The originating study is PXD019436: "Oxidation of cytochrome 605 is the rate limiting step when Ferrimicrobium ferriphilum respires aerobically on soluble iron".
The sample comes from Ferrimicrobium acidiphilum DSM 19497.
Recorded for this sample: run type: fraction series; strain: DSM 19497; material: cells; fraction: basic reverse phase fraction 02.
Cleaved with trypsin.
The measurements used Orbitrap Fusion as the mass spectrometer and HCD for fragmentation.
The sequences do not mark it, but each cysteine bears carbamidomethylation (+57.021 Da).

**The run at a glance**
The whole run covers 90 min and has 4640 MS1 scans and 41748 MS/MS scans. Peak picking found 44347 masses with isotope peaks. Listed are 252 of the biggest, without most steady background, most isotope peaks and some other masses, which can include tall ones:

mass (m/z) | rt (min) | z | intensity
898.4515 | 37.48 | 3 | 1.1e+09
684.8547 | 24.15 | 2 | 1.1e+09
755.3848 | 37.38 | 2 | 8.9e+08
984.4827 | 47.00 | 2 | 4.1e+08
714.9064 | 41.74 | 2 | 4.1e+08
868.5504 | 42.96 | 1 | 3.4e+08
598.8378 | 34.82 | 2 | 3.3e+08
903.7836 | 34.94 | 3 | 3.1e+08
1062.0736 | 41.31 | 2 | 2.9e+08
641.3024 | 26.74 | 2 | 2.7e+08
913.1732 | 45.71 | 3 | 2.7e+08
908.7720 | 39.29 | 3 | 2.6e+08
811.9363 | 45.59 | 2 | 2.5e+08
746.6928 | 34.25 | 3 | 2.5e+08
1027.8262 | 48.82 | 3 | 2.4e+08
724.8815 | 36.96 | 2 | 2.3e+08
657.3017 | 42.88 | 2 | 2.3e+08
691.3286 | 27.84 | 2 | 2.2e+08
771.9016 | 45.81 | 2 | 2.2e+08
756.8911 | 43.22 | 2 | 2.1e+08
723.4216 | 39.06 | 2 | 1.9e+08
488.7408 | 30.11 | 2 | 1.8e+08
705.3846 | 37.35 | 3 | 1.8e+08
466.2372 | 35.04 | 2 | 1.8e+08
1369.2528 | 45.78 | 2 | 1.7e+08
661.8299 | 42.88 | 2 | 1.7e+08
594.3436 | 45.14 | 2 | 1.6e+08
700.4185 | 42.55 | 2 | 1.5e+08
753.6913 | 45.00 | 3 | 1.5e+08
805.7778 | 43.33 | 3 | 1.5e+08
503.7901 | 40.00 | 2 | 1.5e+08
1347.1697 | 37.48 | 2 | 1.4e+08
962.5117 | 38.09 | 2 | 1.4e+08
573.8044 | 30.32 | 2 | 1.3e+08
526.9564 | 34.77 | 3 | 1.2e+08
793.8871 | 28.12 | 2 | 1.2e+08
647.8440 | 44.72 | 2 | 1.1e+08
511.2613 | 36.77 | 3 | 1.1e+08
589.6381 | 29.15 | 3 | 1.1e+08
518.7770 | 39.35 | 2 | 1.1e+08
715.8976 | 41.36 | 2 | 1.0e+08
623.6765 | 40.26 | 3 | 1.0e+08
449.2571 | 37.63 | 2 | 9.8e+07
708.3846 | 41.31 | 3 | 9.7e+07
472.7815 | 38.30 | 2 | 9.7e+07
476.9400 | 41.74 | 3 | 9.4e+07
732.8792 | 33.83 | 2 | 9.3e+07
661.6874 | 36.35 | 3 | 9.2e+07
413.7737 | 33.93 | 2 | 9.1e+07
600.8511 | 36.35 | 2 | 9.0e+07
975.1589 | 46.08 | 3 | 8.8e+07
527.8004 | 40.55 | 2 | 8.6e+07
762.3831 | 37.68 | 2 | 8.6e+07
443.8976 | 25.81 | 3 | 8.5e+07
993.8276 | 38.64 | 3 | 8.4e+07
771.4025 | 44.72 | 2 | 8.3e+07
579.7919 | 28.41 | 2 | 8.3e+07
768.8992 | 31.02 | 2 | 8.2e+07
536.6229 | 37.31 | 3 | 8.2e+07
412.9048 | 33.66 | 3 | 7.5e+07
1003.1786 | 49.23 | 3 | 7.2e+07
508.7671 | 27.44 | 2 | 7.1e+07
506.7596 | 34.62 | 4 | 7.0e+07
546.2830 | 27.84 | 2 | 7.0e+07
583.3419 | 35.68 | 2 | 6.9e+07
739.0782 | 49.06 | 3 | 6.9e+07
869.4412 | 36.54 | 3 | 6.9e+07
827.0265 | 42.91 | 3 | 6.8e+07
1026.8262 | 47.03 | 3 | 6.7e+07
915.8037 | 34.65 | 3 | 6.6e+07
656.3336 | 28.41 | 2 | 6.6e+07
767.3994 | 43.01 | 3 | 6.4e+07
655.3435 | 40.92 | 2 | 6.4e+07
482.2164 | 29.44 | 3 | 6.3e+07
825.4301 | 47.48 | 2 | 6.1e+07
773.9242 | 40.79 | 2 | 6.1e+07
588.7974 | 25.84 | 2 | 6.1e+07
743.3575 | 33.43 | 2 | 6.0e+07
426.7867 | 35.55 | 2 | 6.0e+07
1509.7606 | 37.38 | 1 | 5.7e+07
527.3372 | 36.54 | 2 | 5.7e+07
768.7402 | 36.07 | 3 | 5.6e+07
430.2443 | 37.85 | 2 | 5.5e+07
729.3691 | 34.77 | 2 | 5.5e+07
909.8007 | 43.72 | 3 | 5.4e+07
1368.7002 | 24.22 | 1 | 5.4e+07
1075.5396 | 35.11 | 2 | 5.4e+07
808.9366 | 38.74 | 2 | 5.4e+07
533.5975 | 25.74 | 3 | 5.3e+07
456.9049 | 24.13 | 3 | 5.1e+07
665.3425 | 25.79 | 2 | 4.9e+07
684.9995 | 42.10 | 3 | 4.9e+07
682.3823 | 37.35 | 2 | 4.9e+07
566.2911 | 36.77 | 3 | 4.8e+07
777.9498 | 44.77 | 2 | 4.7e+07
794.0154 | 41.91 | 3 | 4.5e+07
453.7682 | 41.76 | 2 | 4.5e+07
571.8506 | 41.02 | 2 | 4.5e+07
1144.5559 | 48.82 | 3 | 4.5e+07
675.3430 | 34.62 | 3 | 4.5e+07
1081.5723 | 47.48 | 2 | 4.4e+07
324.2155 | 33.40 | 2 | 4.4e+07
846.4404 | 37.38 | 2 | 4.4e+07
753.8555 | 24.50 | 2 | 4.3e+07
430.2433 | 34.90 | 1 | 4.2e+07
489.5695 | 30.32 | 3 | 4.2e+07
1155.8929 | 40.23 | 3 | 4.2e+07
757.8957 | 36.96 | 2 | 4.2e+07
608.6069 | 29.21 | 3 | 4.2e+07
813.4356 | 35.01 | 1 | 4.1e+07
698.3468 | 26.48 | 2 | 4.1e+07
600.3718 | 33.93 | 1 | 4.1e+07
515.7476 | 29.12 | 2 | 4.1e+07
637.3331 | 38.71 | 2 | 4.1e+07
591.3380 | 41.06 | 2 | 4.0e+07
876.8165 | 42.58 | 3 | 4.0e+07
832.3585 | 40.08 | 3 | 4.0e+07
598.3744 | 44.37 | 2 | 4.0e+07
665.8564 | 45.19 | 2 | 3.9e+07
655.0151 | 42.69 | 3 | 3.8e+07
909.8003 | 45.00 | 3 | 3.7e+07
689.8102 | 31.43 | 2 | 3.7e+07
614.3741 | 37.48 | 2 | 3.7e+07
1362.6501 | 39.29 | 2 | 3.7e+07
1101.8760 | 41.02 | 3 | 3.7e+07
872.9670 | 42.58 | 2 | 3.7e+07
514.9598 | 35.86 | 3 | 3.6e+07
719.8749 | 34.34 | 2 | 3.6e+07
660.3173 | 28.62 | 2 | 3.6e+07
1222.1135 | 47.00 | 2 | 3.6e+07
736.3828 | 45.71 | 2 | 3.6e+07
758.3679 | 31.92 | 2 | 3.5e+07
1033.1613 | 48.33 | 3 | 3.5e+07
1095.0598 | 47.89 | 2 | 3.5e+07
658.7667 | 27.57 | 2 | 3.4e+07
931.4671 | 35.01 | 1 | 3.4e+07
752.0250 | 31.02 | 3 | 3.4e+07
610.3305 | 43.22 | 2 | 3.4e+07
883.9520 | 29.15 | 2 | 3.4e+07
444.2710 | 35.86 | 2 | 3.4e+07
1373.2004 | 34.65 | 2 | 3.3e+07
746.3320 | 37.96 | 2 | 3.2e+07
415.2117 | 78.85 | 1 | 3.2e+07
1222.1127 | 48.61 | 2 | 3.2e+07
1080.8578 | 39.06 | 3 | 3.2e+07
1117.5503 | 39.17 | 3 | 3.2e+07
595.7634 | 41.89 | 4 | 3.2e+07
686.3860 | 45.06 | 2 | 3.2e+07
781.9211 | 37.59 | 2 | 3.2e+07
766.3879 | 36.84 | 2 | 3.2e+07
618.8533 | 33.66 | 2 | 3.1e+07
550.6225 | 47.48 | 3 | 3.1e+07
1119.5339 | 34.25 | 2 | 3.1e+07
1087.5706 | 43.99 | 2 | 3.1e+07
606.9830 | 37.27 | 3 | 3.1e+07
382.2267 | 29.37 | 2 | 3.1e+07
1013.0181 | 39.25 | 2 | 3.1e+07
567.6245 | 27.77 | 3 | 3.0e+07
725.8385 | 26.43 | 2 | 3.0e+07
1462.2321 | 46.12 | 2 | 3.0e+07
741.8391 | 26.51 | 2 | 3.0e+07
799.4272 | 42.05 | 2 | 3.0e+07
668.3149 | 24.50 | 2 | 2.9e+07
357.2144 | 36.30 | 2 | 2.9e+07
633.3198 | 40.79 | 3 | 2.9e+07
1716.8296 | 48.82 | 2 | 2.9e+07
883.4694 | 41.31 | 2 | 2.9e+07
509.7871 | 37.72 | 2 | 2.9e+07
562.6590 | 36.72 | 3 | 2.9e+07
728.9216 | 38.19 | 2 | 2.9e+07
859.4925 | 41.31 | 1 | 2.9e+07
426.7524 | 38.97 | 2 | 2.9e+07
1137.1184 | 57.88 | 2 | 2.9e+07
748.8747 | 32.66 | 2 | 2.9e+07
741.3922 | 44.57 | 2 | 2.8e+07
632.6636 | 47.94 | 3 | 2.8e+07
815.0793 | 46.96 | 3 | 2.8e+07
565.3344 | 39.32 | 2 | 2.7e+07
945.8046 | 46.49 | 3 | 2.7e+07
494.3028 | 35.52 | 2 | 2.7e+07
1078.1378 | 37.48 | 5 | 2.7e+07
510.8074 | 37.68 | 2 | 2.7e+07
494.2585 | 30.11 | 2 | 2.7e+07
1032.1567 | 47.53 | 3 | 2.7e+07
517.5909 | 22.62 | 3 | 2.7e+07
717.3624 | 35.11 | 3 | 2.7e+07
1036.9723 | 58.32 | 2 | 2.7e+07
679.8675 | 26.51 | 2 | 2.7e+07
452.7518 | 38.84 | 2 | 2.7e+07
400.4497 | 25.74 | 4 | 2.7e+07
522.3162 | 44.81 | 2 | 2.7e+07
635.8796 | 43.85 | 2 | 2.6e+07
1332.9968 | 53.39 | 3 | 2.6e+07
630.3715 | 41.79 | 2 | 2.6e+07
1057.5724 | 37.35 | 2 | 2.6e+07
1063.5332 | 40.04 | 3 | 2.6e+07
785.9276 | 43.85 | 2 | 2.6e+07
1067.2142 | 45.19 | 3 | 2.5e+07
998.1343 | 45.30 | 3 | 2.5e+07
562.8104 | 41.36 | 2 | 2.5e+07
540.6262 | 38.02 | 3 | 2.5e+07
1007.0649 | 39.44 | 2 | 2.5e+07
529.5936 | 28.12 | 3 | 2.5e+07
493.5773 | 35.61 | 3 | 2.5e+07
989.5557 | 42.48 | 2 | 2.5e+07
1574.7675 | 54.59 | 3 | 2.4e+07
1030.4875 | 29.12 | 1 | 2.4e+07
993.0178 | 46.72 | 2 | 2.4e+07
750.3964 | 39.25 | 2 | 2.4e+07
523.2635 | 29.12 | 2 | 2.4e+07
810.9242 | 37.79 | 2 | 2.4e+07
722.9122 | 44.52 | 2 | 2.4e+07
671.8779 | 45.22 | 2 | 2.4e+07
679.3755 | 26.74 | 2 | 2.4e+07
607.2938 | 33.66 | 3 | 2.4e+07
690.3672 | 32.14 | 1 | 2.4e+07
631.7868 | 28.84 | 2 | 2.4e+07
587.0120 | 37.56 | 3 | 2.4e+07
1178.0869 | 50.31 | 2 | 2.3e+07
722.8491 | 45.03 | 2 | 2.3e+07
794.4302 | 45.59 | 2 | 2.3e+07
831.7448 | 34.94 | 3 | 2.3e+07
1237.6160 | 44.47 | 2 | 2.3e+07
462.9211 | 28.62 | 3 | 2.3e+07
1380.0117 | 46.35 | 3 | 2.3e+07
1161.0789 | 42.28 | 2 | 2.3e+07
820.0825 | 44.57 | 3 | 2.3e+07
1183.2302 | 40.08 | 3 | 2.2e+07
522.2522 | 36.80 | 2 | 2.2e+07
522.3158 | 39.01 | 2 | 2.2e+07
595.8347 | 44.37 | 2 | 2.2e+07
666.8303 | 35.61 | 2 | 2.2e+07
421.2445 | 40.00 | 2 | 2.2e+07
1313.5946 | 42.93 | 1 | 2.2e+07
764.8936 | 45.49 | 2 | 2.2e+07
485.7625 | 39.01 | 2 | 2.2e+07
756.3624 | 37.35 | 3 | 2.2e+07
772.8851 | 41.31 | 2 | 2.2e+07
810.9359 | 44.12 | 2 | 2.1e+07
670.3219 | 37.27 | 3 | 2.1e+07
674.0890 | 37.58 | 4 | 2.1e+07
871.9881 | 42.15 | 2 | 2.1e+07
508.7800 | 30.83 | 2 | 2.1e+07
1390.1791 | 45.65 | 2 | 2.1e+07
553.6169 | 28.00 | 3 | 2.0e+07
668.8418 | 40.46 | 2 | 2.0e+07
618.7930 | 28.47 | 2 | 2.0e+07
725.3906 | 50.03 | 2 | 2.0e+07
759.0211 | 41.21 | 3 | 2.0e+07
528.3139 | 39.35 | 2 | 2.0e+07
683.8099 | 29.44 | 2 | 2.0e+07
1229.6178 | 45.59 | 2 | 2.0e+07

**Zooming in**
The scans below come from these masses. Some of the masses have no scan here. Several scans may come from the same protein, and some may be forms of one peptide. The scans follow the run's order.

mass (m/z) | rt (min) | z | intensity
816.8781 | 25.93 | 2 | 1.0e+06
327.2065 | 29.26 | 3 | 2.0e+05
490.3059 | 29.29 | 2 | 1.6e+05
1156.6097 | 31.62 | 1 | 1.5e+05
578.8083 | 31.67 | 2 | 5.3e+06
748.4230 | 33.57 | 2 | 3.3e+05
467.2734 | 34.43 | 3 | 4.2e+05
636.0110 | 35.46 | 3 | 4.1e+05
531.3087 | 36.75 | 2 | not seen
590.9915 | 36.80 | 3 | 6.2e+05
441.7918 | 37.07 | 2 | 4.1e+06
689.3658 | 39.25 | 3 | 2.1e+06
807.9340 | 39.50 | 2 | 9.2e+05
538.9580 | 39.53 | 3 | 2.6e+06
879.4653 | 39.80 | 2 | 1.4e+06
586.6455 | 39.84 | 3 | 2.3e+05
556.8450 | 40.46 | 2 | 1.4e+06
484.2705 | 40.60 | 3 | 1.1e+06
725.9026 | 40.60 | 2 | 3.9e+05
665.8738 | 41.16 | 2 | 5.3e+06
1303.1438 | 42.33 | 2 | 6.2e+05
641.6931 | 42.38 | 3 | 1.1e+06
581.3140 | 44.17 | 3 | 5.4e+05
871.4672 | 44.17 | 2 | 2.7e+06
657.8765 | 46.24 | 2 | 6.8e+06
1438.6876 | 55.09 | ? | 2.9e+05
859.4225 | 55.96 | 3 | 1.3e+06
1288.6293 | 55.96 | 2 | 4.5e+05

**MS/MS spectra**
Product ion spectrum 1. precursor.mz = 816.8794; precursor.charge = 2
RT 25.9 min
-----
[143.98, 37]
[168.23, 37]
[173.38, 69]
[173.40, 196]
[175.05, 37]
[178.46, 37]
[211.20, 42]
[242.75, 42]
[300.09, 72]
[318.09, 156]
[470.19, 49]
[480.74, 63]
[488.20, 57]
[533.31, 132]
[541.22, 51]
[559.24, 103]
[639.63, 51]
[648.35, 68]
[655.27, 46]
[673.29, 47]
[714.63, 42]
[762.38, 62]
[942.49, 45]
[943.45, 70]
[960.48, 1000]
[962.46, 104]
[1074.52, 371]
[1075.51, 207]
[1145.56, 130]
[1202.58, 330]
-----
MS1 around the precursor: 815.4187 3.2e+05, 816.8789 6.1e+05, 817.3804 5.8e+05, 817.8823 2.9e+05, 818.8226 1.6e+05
Interpreted peaks: nothing assigned
Likeliest peptide: unassigned

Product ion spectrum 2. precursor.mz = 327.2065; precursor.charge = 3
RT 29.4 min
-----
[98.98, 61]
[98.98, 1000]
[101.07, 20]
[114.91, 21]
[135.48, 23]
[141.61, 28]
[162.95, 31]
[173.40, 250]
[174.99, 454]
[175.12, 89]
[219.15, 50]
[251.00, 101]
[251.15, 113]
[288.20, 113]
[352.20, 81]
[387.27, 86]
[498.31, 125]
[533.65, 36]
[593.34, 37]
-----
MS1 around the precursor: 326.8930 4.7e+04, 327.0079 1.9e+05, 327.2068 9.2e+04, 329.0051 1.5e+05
Interpreted peaks: y4-NH3 at 498.31, y2 at 288.20, b2 at 251.15, y1 at 175.12, y3 at 387.27, b3 at 352.20, b5 at 593.34, Imm-Q at 101.07
Likeliest peptide: LHTLQVIR
P(correct): 0.99
From: Histidine--tRNA ligase (hisS, A0A0D8FTV4)

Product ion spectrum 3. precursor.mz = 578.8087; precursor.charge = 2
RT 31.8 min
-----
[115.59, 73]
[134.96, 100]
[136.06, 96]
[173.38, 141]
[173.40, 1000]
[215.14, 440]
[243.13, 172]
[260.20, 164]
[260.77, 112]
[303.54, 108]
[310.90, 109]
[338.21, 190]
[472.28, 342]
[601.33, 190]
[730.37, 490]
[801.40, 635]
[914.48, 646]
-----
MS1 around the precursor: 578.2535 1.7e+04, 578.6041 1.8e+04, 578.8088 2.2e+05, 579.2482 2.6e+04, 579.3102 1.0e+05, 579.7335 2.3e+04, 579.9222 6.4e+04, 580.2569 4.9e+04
Interpreted peaks: y8 at 914.48, y7 at 801.40, y6 at 730.37, a2 at 215.14, y4 at 472.28, b3-H2O at 338.21, y5 at 601.33, b2 at 243.13, y2 at 260.20
Likeliest peptide: EILAEEPDLK
P(correct): 0.99
From: N-acetylglucosaminyl-diphospho-decaprenol L-rhamnosyltransferase (wbbL3, A0A0D8FVD5)

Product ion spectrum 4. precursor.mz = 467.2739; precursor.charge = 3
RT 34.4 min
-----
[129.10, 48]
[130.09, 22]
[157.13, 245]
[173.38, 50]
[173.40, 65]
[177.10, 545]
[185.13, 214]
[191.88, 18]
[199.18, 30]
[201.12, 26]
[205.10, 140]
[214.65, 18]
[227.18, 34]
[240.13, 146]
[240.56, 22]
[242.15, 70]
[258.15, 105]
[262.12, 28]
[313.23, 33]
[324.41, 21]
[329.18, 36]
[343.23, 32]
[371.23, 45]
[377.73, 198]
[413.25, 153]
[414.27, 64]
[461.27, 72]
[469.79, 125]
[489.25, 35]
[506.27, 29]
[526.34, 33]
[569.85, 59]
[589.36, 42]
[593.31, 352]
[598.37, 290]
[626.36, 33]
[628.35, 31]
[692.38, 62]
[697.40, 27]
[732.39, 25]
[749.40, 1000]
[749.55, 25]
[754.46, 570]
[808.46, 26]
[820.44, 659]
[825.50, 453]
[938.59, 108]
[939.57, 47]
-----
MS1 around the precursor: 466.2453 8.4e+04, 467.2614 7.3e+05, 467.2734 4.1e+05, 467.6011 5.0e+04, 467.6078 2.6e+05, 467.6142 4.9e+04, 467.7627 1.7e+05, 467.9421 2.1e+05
Interpreted peaks: y7 at 754.46, a2 at 177.10, y8 at 825.50, y12++ at 598.37, internal-IA-CO at 157.13, internal-IA at 185.13, y7++ at 377.73, y8++ at 413.25, internal-GSL-H2O at 240.13, b2 at 205.10, y9++ at 469.79, y9 at 938.59, internal-GSL at 258.15, prec-H2O+++ at 461.27, y11++ at 569.85, y1-H2O at 129.10, internal-GSLI at 371.23, y12-H2O++ at 589.36, internal-LI at 227.18, y10++ at 526.34, b7-H2O at 628.35, internal-LI-CO at 199.18, b3 at 262.12, y2-NH3 at 201.12, y8-NH3 at 808.46, y1-NH3 at 130.09
Likeliest peptide: GFGSLIAPVRPSAK
P(correct): 0.90
From: N-acetyltransferase domain-containing protein (FEAC_27800, A0A0D8FQD7)

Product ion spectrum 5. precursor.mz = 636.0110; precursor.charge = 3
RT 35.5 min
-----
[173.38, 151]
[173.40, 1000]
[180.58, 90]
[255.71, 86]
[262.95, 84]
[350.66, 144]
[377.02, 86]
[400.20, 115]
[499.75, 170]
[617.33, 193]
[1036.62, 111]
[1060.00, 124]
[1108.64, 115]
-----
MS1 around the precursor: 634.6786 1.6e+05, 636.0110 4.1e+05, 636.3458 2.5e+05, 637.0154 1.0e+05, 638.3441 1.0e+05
Interpreted peaks: b9++ at 499.75, b6++ at 350.66, b7++ at 400.20, y9 at 1036.62
Likeliest peptide: RYGADHVAQIVTFSTIK
P(correct): 0.90
From: DNA polymerase III subunit alpha (dnaE, A0A0D8FRC1)

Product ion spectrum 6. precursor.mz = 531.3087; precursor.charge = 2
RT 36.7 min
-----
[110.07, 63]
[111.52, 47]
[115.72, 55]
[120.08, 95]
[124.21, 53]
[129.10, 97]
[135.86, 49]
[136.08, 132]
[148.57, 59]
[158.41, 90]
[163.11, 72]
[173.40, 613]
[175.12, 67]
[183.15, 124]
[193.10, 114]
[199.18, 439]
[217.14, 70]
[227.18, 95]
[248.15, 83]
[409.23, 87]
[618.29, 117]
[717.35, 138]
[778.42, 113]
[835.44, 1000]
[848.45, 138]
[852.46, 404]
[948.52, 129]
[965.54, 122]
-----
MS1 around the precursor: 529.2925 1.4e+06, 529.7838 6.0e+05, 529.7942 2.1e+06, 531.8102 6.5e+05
Interpreted peaks: nothing assigned
Likeliest peptide: no confident match

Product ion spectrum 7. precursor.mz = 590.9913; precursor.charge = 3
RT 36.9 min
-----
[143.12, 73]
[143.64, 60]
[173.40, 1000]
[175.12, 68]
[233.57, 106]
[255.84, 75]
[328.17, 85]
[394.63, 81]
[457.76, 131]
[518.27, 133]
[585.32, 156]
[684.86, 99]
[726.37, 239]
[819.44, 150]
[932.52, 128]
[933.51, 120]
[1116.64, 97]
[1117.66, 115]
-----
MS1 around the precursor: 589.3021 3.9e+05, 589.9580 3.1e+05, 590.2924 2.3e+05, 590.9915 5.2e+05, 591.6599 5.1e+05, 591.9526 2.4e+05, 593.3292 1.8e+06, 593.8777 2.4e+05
Interpreted peaks: y7 at 726.37, prec-NH3+++ at 585.32, b7 at 819.44, y5 at 518.27, b8-H2O++ at 457.76, b8 at 932.52, b10 at 1116.64, y6++ at 328.17, y1 at 175.12
Likeliest peptide: REGYLVTLLAHQSGAR
P(correct): 0.90
From: Histidine--tRNA ligase (hisS, A0A0D8FTV4)

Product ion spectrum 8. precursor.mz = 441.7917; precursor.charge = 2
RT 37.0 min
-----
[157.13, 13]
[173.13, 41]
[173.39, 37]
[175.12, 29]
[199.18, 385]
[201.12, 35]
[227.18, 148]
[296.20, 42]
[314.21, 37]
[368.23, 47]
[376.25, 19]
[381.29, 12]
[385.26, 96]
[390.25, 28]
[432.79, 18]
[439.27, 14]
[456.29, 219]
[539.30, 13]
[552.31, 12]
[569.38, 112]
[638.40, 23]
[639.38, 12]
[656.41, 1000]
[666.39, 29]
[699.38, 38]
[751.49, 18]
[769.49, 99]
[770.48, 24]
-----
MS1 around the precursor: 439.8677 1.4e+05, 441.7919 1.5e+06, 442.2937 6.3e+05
Interpreted peaks: y6 at 656.41, a2 at 199.18, y4 at 456.29, b2 at 227.18, y5 at 569.38, y7 at 769.49, y3 at 385.26, y3-NH3 at 368.23, b3-H2O at 296.20, internal-LS-CO at 173.13, b3 at 314.21, internal-LS at 201.12, y1 at 175.12, y6-H2O at 638.40, y7-H2O++ at 376.25, y7-H2O at 751.49, prec-H2O++ at 432.79, y4-NH3 at 439.27, y6-NH3 at 639.38
Likeliest peptide: LLSIAPLR
P(correct): 0.99
From: N-acetylglucosaminyl-diphospho-decaprenol L-rhamnosyltransferase (wbbL3, A0A0D8FVD5)

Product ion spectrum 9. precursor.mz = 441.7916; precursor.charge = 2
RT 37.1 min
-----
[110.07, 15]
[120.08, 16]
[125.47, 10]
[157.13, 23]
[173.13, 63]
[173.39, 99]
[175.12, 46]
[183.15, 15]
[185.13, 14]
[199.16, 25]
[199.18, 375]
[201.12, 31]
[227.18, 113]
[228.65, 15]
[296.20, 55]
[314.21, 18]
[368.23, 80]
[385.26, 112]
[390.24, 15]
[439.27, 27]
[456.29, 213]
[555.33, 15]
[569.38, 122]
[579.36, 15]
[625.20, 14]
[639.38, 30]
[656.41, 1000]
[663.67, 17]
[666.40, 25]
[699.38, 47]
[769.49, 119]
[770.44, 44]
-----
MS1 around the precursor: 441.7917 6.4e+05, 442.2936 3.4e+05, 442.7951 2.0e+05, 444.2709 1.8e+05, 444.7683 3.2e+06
The same precursor as scan 8 and at about the same time. Shared peaks include that scan's b2, b3, y1, y3, y4, y5, y6 and y7.
Interpreted peaks: y6 at 656.41, a2 at 199.18, y4 at 456.29, y5 at 569.38, y7 at 769.49, b2 at 227.18, y3 at 385.26, y3-NH3 at 368.23, internal-LS-CO at 173.13, b3-H2O at 296.20, y1 at 175.12, internal-LS at 201.12, y6-NH3 at 639.38, y4-NH3 at 439.27, internal-IA-CO at 157.13, b3 at 314.21, y4++ at 228.65, internal-IA at 185.13
Likeliest peptide: LLSIAPLR
P(correct): 0.99
From: N-acetylglucosaminyl-diphospho-decaprenol L-rhamnosyltransferase (wbbL3, A0A0D8FVD5)

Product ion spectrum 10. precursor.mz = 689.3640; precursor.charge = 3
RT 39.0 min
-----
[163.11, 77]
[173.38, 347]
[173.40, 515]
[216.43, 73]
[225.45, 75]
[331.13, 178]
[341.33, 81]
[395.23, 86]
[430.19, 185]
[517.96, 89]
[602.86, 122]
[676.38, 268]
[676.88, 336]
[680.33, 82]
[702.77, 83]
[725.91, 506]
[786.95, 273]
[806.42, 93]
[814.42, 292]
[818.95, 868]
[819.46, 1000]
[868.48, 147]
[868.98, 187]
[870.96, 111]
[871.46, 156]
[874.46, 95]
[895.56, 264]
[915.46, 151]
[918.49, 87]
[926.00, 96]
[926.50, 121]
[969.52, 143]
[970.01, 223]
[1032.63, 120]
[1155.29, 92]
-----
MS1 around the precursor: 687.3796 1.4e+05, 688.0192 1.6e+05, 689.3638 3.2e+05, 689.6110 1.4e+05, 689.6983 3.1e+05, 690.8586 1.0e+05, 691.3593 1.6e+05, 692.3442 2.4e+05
Interpreted peaks: y15++ isotope at 819.46, y15++ at 818.95, y14++ at 725.91, y13++ isotope at 676.88, y15-CH4SO++ at 786.95, y13++ at 676.38, y9 at 895.56, y18++ isotope at 970.01, y16++ isotope at 868.98, b5 at 430.19, b4 at 331.13, y16++ at 868.48, y18++ at 969.52, y12++ at 602.86, y17++ isotope at 926.50, y10 at 1032.63, y17++ at 926.00
Likeliest peptide: GASDVWVM[Oxidation]ATHPILSGPAIK
P(correct): 0.90
From: Ribose-phosphate pyrophosphokinase (prs, A0A0D8FVT9)

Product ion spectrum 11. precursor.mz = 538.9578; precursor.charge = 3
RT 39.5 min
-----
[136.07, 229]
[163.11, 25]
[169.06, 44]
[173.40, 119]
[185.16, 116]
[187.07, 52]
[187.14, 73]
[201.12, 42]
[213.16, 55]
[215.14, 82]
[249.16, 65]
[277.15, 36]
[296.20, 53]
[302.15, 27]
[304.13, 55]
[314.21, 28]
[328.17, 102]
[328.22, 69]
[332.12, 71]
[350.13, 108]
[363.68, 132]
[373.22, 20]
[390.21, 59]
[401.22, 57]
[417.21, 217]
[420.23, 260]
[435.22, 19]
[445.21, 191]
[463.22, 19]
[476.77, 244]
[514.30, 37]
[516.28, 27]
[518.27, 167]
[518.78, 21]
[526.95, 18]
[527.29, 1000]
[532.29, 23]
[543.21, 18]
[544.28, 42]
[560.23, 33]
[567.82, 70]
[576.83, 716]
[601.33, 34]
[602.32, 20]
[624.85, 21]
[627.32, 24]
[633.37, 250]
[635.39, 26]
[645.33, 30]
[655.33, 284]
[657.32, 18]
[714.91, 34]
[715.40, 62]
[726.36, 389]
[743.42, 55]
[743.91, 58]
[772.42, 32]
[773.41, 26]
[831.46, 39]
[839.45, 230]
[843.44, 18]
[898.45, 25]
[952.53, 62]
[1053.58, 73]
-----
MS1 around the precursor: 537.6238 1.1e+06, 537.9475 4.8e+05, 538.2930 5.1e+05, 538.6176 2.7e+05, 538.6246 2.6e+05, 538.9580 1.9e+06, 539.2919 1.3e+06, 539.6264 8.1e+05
Compared with scan 7, this peptide measures about 156.10 Da lighter. The peaks in common include scan 7's y5, y6++ and y7.
Interpreted peaks: y10++ at 527.29, y11++ at 576.83, y7 at 726.36, y6 at 655.33, y8++ at 420.23, y12++ at 633.37, y9++ at 476.77, y8 at 839.45, Imm-Y at 136.07, b4-H2O at 445.21, y5 at 518.27, y7++ at 363.68, internal-LV-CO at 185.16, b3 at 350.13, y6++ at 328.17, internal-TL at 215.14, internal-TL-CO at 187.14, y10 at 1053.58, b3-H2O at 332.12, y11-H2O++ at 567.82, internal-TLL at 328.22, internal-YL-CO at 249.16, y9 at 952.53, y4 at 390.21, y14++ isotope at 743.91, internal-LV at 213.16, y14++ at 743.42, internal-LVT-H2O at 296.20, b2 at 187.07, b2-H2O at 169.06, b5-H2O at 544.28, internal-VT at 201.12, internal-YL at 277.15, y13++ at 714.91, b6-H2O at 645.33, internal-LVT at 314.21, y10-NH3++ at 518.78, y12-NH3++ at 624.85, a4 at 435.22, b4 at 463.22
Likeliest peptide: EGYLVTLLAHQSGAR
P(correct): 0.99
From: Histidine--tRNA ligase (hisS, A0A0D8FTV4)

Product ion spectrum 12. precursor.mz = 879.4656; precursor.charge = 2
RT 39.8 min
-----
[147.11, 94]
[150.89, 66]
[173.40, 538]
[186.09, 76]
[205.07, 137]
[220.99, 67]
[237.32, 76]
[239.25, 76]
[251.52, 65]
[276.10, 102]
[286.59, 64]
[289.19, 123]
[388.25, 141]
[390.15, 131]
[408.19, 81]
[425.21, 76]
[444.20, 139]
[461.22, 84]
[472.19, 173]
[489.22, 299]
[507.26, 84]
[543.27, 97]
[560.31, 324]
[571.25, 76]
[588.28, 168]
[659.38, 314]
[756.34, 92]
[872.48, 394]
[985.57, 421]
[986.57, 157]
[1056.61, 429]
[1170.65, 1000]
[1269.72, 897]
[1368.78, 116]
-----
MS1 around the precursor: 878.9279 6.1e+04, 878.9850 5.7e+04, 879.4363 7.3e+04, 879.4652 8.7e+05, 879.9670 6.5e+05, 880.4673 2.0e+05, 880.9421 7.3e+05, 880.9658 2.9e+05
Interpreted peaks: y12 at 1170.65, y13 at 1269.72, y11 at 1056.61, y10 at 985.57, y9 at 872.48, y6 at 560.31, y7 at 659.38, b5 at 489.22, b5-NH3 at 472.19, b6 at 588.28, y4 at 388.25, b2 at 205.07, b4 at 390.15, y3 at 289.19, y14 at 1368.78, b3 at 276.10, y1 at 147.11, b8-NH3 at 756.34, b6-NH3 at 571.25, b5-CH4SO at 425.21, internal-AN at 186.09
Likeliest peptide: GM[Oxidation]ANVVNALNVVGDVAAK
P(correct): 0.99
From: Ribose-phosphate pyrophosphokinase (prs, A0A0D8FVT9)

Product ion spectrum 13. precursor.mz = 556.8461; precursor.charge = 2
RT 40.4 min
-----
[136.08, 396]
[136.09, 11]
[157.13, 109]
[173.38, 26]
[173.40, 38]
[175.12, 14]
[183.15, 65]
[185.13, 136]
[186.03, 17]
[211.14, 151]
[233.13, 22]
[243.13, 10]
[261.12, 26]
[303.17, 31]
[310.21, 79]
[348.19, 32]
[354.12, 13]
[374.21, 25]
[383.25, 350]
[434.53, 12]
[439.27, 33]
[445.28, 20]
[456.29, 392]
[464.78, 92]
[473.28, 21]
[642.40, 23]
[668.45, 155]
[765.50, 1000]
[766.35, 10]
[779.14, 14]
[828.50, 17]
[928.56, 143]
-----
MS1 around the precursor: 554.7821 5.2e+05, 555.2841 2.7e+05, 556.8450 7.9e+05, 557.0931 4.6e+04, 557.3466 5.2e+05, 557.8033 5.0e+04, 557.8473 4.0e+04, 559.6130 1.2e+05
Interpreted peaks: y7 at 765.50, Imm-Y at 136.08, y4 at 456.29, y7++ at 383.25, y6 at 668.45, internal-PL at 211.14, y8 at 928.56, b2 at 185.13, a2 at 157.13, y8++ at 464.78, internal-PLV at 310.21, internal-PL-CO at 183.15, y4-NH3 at 439.27, b3 at 348.19, internal-YP at 261.12, internal-LYP at 374.21, internal-YP-CO at 233.13, internal-YPLV at 473.28, y1 at 175.12
Likeliest peptide: ALYPLVPIAR
P(correct): 0.99
From: N-acetyltransferase domain-containing protein (FEAC_27800, A0A0D8FQD7)

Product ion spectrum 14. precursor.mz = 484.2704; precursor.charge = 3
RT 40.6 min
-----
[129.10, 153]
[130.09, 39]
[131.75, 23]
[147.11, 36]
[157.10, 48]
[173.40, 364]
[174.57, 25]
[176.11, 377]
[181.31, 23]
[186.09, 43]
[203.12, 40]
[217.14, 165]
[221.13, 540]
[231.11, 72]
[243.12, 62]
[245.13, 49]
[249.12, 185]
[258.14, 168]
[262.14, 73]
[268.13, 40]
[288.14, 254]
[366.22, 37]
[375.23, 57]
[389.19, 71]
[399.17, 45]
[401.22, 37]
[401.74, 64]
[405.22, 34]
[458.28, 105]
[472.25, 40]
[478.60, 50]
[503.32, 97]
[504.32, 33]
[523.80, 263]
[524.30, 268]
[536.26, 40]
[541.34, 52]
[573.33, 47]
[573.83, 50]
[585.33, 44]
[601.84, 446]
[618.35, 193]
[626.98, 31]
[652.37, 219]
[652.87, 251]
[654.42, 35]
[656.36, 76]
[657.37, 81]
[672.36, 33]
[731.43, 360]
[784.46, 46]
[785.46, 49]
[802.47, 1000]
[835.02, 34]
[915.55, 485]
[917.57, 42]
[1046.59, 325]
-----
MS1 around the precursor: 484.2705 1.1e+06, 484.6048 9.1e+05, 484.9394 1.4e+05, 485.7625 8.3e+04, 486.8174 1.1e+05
Interpreted peaks: y7 at 802.47, a2 at 221.13, y8 at 915.55, y11++ at 601.84, y6 at 731.43, y9 at 1046.59, y9++ isotope at 524.30, y9++ at 523.80, b3-H2O at 288.14, y12++ isotope at 652.87, y12++ at 652.37, y5 at 618.35, b2 at 249.12, internal-TGV at 258.14, internal-MI-CO at 217.14, y1-H2O at 129.10, y8++ at 458.28, y4 at 503.32, y2 at 262.14, b2-H2O at 231.11, internal-TGVM at 389.19, y7++ at 401.74, y3 at 375.23, prec-NH3+++ at 478.60, y10++ isotope at 573.83, internal-MI at 245.13, internal-GV at 157.10, y10++ at 573.33, y7-H2O at 784.46, b5 at 536.26, y1-NH3 at 130.09, y6++ at 366.22, internal-GVMI at 401.22, y1 at 147.11, b4 at 405.22
Likeliest peptide: FTGVMIALDKLDK
P(correct): 0.99
From: Histidine--tRNA ligase (hisS, A0A0D8FTV4)

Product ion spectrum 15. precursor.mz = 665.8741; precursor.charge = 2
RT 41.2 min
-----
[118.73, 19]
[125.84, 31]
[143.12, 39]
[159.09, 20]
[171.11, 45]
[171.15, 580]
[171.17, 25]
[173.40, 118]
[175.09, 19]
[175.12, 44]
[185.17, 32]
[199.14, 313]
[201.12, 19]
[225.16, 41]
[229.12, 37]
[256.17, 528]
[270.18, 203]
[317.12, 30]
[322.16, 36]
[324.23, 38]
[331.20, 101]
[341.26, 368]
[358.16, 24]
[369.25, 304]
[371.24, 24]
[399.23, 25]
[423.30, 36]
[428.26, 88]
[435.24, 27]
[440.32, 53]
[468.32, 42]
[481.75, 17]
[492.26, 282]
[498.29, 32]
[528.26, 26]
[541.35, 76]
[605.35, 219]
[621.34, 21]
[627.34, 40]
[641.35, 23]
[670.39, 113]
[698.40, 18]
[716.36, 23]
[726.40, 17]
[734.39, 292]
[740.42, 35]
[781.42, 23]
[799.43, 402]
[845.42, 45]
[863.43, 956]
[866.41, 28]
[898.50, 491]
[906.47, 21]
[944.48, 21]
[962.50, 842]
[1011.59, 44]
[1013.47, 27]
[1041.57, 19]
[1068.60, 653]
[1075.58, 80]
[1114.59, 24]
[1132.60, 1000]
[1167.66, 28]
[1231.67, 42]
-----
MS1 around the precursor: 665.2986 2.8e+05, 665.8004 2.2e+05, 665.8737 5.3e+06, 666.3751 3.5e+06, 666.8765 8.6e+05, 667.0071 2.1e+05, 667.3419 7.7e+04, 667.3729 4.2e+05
Interpreted peaks: y10 at 1132.60, y7 at 863.43, y8 at 962.50, y10-CH4SO at 1068.60, a2 at 171.15, b3 at 256.17, y8-CH4SO at 898.50, y7-CH4SO at 799.43, a4 at 341.26, b2 at 199.14, b4 at 369.25, y6 at 734.39, y4 at 492.26, y5 at 605.35, internal-VGL at 270.18, y6-CH4SO at 670.39, y4-CH4SO at 428.26, y9 at 1075.58, y5-CH4SO at 541.35, a5 at 440.32, y7-H2O at 845.42, internal-GL at 171.11, y1 at 175.12, y9-CH4SO at 1011.59, y11 at 1231.67, b5 at 468.32, internal-GL-CO at 143.12, internal-VE at 229.12, y2 at 322.16, y3 at 435.24, internal-VEE at 358.16, y10-H2O at 1114.59, y8-H2O at 944.48, internal-VE-CO at 201.12, y8++ at 481.75, b7 at 726.40
Likeliest peptide: VVGLVEELGLM[Oxidation]R
P(correct): 0.99
From: Histidine--tRNA ligase (hisS, A0A0D8FTV4)

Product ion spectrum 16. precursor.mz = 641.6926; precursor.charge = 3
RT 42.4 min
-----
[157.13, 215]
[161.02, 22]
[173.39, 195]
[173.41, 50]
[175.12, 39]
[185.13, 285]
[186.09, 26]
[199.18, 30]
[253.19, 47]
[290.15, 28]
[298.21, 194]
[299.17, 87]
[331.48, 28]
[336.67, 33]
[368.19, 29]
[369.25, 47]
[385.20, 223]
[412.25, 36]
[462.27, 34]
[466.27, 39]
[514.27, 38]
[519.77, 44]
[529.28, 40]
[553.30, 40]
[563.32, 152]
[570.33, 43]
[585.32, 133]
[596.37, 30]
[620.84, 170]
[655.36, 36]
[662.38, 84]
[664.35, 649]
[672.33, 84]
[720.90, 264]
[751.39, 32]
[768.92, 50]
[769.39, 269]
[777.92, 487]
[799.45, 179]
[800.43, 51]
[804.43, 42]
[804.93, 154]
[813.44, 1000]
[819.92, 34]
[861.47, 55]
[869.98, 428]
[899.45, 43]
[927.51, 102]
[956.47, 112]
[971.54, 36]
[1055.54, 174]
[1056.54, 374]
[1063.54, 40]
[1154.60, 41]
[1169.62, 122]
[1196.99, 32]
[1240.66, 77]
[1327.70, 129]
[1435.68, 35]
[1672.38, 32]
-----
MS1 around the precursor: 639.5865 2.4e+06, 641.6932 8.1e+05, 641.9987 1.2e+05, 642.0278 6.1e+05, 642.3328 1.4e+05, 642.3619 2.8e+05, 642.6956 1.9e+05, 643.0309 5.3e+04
Interpreted peaks: y15++ at 813.44, y12++ at 664.35, y14++ at 777.92, y16++ at 869.98, y9 at 1056.54, b2 at 185.13, y13++ at 720.90, a2 at 157.13, b3 at 298.21, y7 at 799.45, y11++ at 620.84, y15-NH3++ at 804.93, y5 at 563.32, y10++ at 585.32, y12 at 1327.70, y10 at 1169.62, y8 at 927.51, internal-IAN at 299.17, y6 at 662.38, y11 at 1240.66, y16-NH3++ at 861.47, b4 at 369.25, y9-H2O++ at 519.77, y15-H2O++ at 804.43, b5-NH3 at 466.27, y1 at 175.12, internal-LIAN at 412.25, y4 at 462.27, b6 at 596.37, internal-AN at 186.09
Likeliest peptide: ALIANLSAIQ[Deamidated]QHVTTSVR
P(correct): 0.98
From: Histidine--tRNA ligase (hisS, A0A0D8FTV4)

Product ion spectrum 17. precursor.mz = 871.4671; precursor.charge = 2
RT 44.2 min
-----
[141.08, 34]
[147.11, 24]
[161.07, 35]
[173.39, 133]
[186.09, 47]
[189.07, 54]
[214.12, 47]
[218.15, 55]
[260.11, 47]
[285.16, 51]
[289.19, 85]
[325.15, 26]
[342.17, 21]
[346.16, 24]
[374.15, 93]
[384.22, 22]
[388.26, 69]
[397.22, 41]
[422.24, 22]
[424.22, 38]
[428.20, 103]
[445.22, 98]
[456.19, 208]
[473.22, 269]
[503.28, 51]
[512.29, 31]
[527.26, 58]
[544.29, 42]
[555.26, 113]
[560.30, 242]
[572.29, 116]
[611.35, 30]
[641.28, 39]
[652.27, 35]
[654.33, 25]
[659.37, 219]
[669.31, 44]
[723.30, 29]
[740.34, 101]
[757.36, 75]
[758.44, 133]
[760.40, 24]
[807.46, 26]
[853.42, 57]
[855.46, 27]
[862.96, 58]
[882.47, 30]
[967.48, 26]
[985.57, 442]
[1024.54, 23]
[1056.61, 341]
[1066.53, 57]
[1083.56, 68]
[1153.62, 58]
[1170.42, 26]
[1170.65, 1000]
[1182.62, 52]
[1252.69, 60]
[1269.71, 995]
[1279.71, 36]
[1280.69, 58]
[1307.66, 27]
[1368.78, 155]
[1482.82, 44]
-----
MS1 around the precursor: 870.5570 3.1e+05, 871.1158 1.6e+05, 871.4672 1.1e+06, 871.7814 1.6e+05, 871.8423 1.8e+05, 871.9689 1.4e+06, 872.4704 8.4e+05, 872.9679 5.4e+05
Compared with scan 12, the neutral mass is about 16.00 Da lighter. The peaks in common include scan 12's y4, y6, y7, y10, y11, y12, y13 and y14. Moved by the same mass: scan 12's b2 to 189.07, b3 to 260.11, b4 to 374.15, b5 to 473.22, b6 to 572.29.
Interpreted peaks: y12 at 1170.65, y13 at 1269.71, y10 at 985.57, y11 at 1056.61, b5 at 473.22, y6 at 560.30, y7 at 659.37, b5-NH3 at 456.19, y14 at 1368.78, y8 at 758.44, b6 at 572.29, b6-NH3 at 555.26, b8-NH3 at 740.34, a5 at 445.22, b4 at 374.15, y3 at 289.19, b8 at 757.36, y4 at 388.26, b11 at 1083.56, y13-NH3 at 1252.69, prec-NH3++ at 862.96, y12-NH3 at 1153.62, b11-NH3 at 1066.53, b9-NH3 at 853.42, y2 at 218.15, b2 at 189.07, b12 at 1182.62, y5 at 503.28, internal-ANV at 285.16, b3 at 260.11, internal-AN at 186.09, internal-NV at 214.12, y15 at 1482.82, a6 at 544.29, a2 at 161.07, y9-NH3 at 855.46, y1 at 147.11, a4 at 346.16, internal-ANVV at 384.22
Likeliest peptide: GMANVVNALNVVGDVAAK
P(correct): 0.99
From: Ribose-phosphate pyrophosphokinase (prs, A0A0D8FVT9)

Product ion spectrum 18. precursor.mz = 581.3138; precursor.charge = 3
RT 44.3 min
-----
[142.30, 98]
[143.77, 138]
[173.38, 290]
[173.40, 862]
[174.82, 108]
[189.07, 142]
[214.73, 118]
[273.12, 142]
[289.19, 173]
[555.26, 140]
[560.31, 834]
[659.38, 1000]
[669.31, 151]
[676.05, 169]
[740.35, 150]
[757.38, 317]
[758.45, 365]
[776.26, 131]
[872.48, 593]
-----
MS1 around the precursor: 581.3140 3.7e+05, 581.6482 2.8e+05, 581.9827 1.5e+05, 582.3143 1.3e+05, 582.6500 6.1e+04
The same neutral mass as scan 17, at another charge and at about the same time. Shared peaks include scan 17's b2, b8, y3, y6, y7 and y8.
Interpreted peaks: y7 at 659.38, y6 at 560.31, y9 at 872.48, y8 at 758.45, b8 at 757.38, y3 at 289.19, b7-NH3 at 669.31, b8-NH3 at 740.35, b2 at 189.07, b6-NH3 at 555.26
Likeliest peptide: GMANVVNALNVVGDVAAK
P(correct): 0.90
From: Ribose-phosphate pyrophosphokinase (prs, A0A0D8FVT9)

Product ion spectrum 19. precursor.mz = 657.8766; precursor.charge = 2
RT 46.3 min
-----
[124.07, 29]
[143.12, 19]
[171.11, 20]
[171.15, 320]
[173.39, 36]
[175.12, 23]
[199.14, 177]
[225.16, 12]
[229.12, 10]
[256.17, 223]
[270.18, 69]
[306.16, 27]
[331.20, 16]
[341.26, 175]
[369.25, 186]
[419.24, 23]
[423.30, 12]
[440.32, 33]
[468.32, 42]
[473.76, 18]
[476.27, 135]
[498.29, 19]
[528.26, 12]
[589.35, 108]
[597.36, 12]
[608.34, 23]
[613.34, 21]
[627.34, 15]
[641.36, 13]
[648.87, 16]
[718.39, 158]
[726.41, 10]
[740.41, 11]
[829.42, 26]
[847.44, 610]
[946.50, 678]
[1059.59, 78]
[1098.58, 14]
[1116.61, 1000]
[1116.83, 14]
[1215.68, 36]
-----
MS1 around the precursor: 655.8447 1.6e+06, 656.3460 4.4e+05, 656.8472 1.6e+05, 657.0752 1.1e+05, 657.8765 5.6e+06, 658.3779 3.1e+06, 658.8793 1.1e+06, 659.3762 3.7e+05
Against scan 15, the neutral mass is about 15.99 Da lighter. The peaks in common include scan 15's b2, b3, b4, b5, b7 and y1. Shifted by that mass: scan 15's y2 to 306.16, y3 to 419.24, y4 to 476.27, y5 to 589.35, y6 to 718.39.
Interpreted peaks: y10 at 1116.61, y8 at 946.50, y7 at 847.44, a2 at 171.15, b3 at 256.17, b4 at 369.25, b2 at 199.14, a4 at 341.26, y6 at 718.39, y4 at 476.27, y5 at 589.35, y9 at 1059.59, internal-VGL at 270.18, b5 at 468.32, y11 at 1215.68, a5 at 440.32, y2 at 306.16, y7-H2O at 829.42, y11++ at 608.34, y3 at 419.24, y1 at 175.12, internal-GL at 171.11, internal-GL-CO at 143.12, y8++ at 473.76, prec-H2O++ at 648.87, b6 at 597.36, b7 at 726.41, internal-VE at 229.12
Likeliest peptide: VVGLVEELGLMR
P(correct): 0.99
From: Histidine--tRNA ligase (hisS, A0A0D8FTV4)

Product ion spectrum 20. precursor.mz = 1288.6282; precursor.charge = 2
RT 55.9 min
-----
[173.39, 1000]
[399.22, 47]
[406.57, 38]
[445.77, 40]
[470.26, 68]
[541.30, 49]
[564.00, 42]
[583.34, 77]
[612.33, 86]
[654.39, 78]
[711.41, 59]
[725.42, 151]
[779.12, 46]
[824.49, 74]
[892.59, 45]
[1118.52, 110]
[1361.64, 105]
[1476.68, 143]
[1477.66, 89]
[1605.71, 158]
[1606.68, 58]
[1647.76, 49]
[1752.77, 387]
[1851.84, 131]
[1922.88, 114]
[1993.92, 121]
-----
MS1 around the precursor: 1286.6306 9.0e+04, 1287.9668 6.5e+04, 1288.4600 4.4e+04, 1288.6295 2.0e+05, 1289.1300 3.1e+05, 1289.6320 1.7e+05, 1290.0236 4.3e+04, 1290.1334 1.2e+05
Interpreted peaks: y16 at 1752.77, y15 at 1605.71, b8 at 725.42, y14 at 1476.68, y17 at 1851.84, y19 at 1993.92, y18 at 1922.88, y10 at 1118.52, y13 at 1361.64, b7 at 654.39, b6 at 583.34, b9 at 824.49, b5 at 470.26, b4 at 399.22
Likeliest peptide: VIADAIAAVFEDGSVSELFHGDNLS
P(correct): 0.90
From: Ribose-phosphate pyrophosphokinase (prs, A0A0D8FVT9)

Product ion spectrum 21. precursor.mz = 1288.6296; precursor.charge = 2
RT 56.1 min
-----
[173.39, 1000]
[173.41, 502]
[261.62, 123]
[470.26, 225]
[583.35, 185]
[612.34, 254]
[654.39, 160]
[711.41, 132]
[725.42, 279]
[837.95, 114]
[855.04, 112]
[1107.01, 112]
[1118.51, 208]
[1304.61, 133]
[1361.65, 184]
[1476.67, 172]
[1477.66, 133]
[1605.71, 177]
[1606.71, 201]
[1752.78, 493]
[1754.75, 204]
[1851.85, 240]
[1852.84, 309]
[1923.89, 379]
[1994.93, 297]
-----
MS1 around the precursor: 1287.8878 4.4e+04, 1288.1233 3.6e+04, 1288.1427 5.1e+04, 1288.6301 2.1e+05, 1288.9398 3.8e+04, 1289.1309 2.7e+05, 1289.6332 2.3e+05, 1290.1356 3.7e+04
Same precursor as scan 20 and at about the same time. Recurring here: scan 20's b7, b8, y10, y13, y14, y15, y16 and y17.
Interpreted peaks: y16 at 1752.78, y17 isotope at 1852.84, b8 at 725.42, y17 at 1851.85, b5 at 470.26, y10 at 1118.51, y15 isotope at 1606.71, b6 at 583.35, y13 at 1361.65, y15 at 1605.71, y14 at 1476.67, b7 at 654.39, y12 at 1304.61
Likeliest peptide: VIADAIAAVFEDGSVSELFHGDNLS
P(correct): 0.90
From: Ribose-phosphate pyrophosphokinase (prs, A0A0D8FVT9)

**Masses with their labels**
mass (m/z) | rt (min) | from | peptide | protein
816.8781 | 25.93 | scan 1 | unknown | -
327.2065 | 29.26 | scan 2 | LHTLQVIR | hisS
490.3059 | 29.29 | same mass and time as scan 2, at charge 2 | LHTLQVIR | hisS
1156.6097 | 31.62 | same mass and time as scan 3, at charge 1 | EILAEEPDLK | wbbL3
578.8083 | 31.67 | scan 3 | EILAEEPDLK | wbbL3
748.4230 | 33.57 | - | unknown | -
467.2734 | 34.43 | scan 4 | GFGSLIAPVRPSAK | N-acetyltransferase domain-containing protein (A0A0D8FQD7)
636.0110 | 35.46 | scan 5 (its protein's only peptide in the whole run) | RYGADHVAQIVTFSTIK | dnaE (rests on one peptide)
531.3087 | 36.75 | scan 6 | unknown | -
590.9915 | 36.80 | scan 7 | REGYLVTLLAHQSGAR | hisS
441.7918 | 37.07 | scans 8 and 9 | LLSIAPLR | wbbL3
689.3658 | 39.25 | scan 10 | GASDVWVM[Oxidation]ATHPILSGPAIK | prs
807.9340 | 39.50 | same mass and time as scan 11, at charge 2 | EGYLVTLLAHQSGAR | hisS
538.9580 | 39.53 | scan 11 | EGYLVTLLAHQSGAR | hisS
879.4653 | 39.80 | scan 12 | GM[Oxidation]ANVVNALNVVGDVAAK | prs
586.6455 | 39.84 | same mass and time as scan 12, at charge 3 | GM[Oxidation]ANVVNALNVVGDVAAK | prs
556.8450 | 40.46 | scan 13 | ALYPLVPIAR | N-acetyltransferase domain-containing protein (A0A0D8FQD7)
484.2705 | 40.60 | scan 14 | FTGVMIALDKLDK | hisS
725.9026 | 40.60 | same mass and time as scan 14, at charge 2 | FTGVMIALDKLDK | hisS
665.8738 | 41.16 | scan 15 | VVGLVEELGLM[Oxidation]R | hisS
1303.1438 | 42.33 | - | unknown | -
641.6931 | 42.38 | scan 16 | ALIANLSAIQ[Deamidated]QHVTTSVR | hisS
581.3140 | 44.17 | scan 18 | GMANVVNALNVVGDVAAK | prs
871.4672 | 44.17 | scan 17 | GMANVVNALNVVGDVAAK | prs
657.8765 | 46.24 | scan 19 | VVGLVEELGLMR | hisS
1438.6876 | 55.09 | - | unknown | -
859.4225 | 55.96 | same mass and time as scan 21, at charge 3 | VIADAIAAVFEDGSVSELFHGDNLS | prs
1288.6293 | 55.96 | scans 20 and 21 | VIADAIAAVFEDGSVSELFHGDNLS | prs

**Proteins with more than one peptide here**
- Scans 2, 7, 11, 14, 15, 16 and 19: 6 peptides of Histidine--tRNA ligase (hisS, A0A0D8FTV4). These scans cover residues 22-29, 193-205, 252-269, 331-342 and 371-386 of its 424 residues.
- Scans 3, 8 and 9: 2 peptides of N-acetylglucosaminyl-diphospho-decaprenol L-rhamnosyltransferase (wbbL3, A0A0D8FVD5). These scans cover residues 620-629 and 668-675 of its 779 residues.
- Scans 4 and 13: 2 peptides of N-acetyltransferase domain-containing protein (FEAC_27800, A0A0D8FQD7). These scans cover residues 139-162 of its 250 residues.
- Scans 10, 12, 17, 18, 20 and 21: 3 peptides of Ribose-phosphate pyrophosphokinase (prs, A0A0D8FVT9). These scans cover residues 202-219, 245-264 and 299-323 of its 323 residues.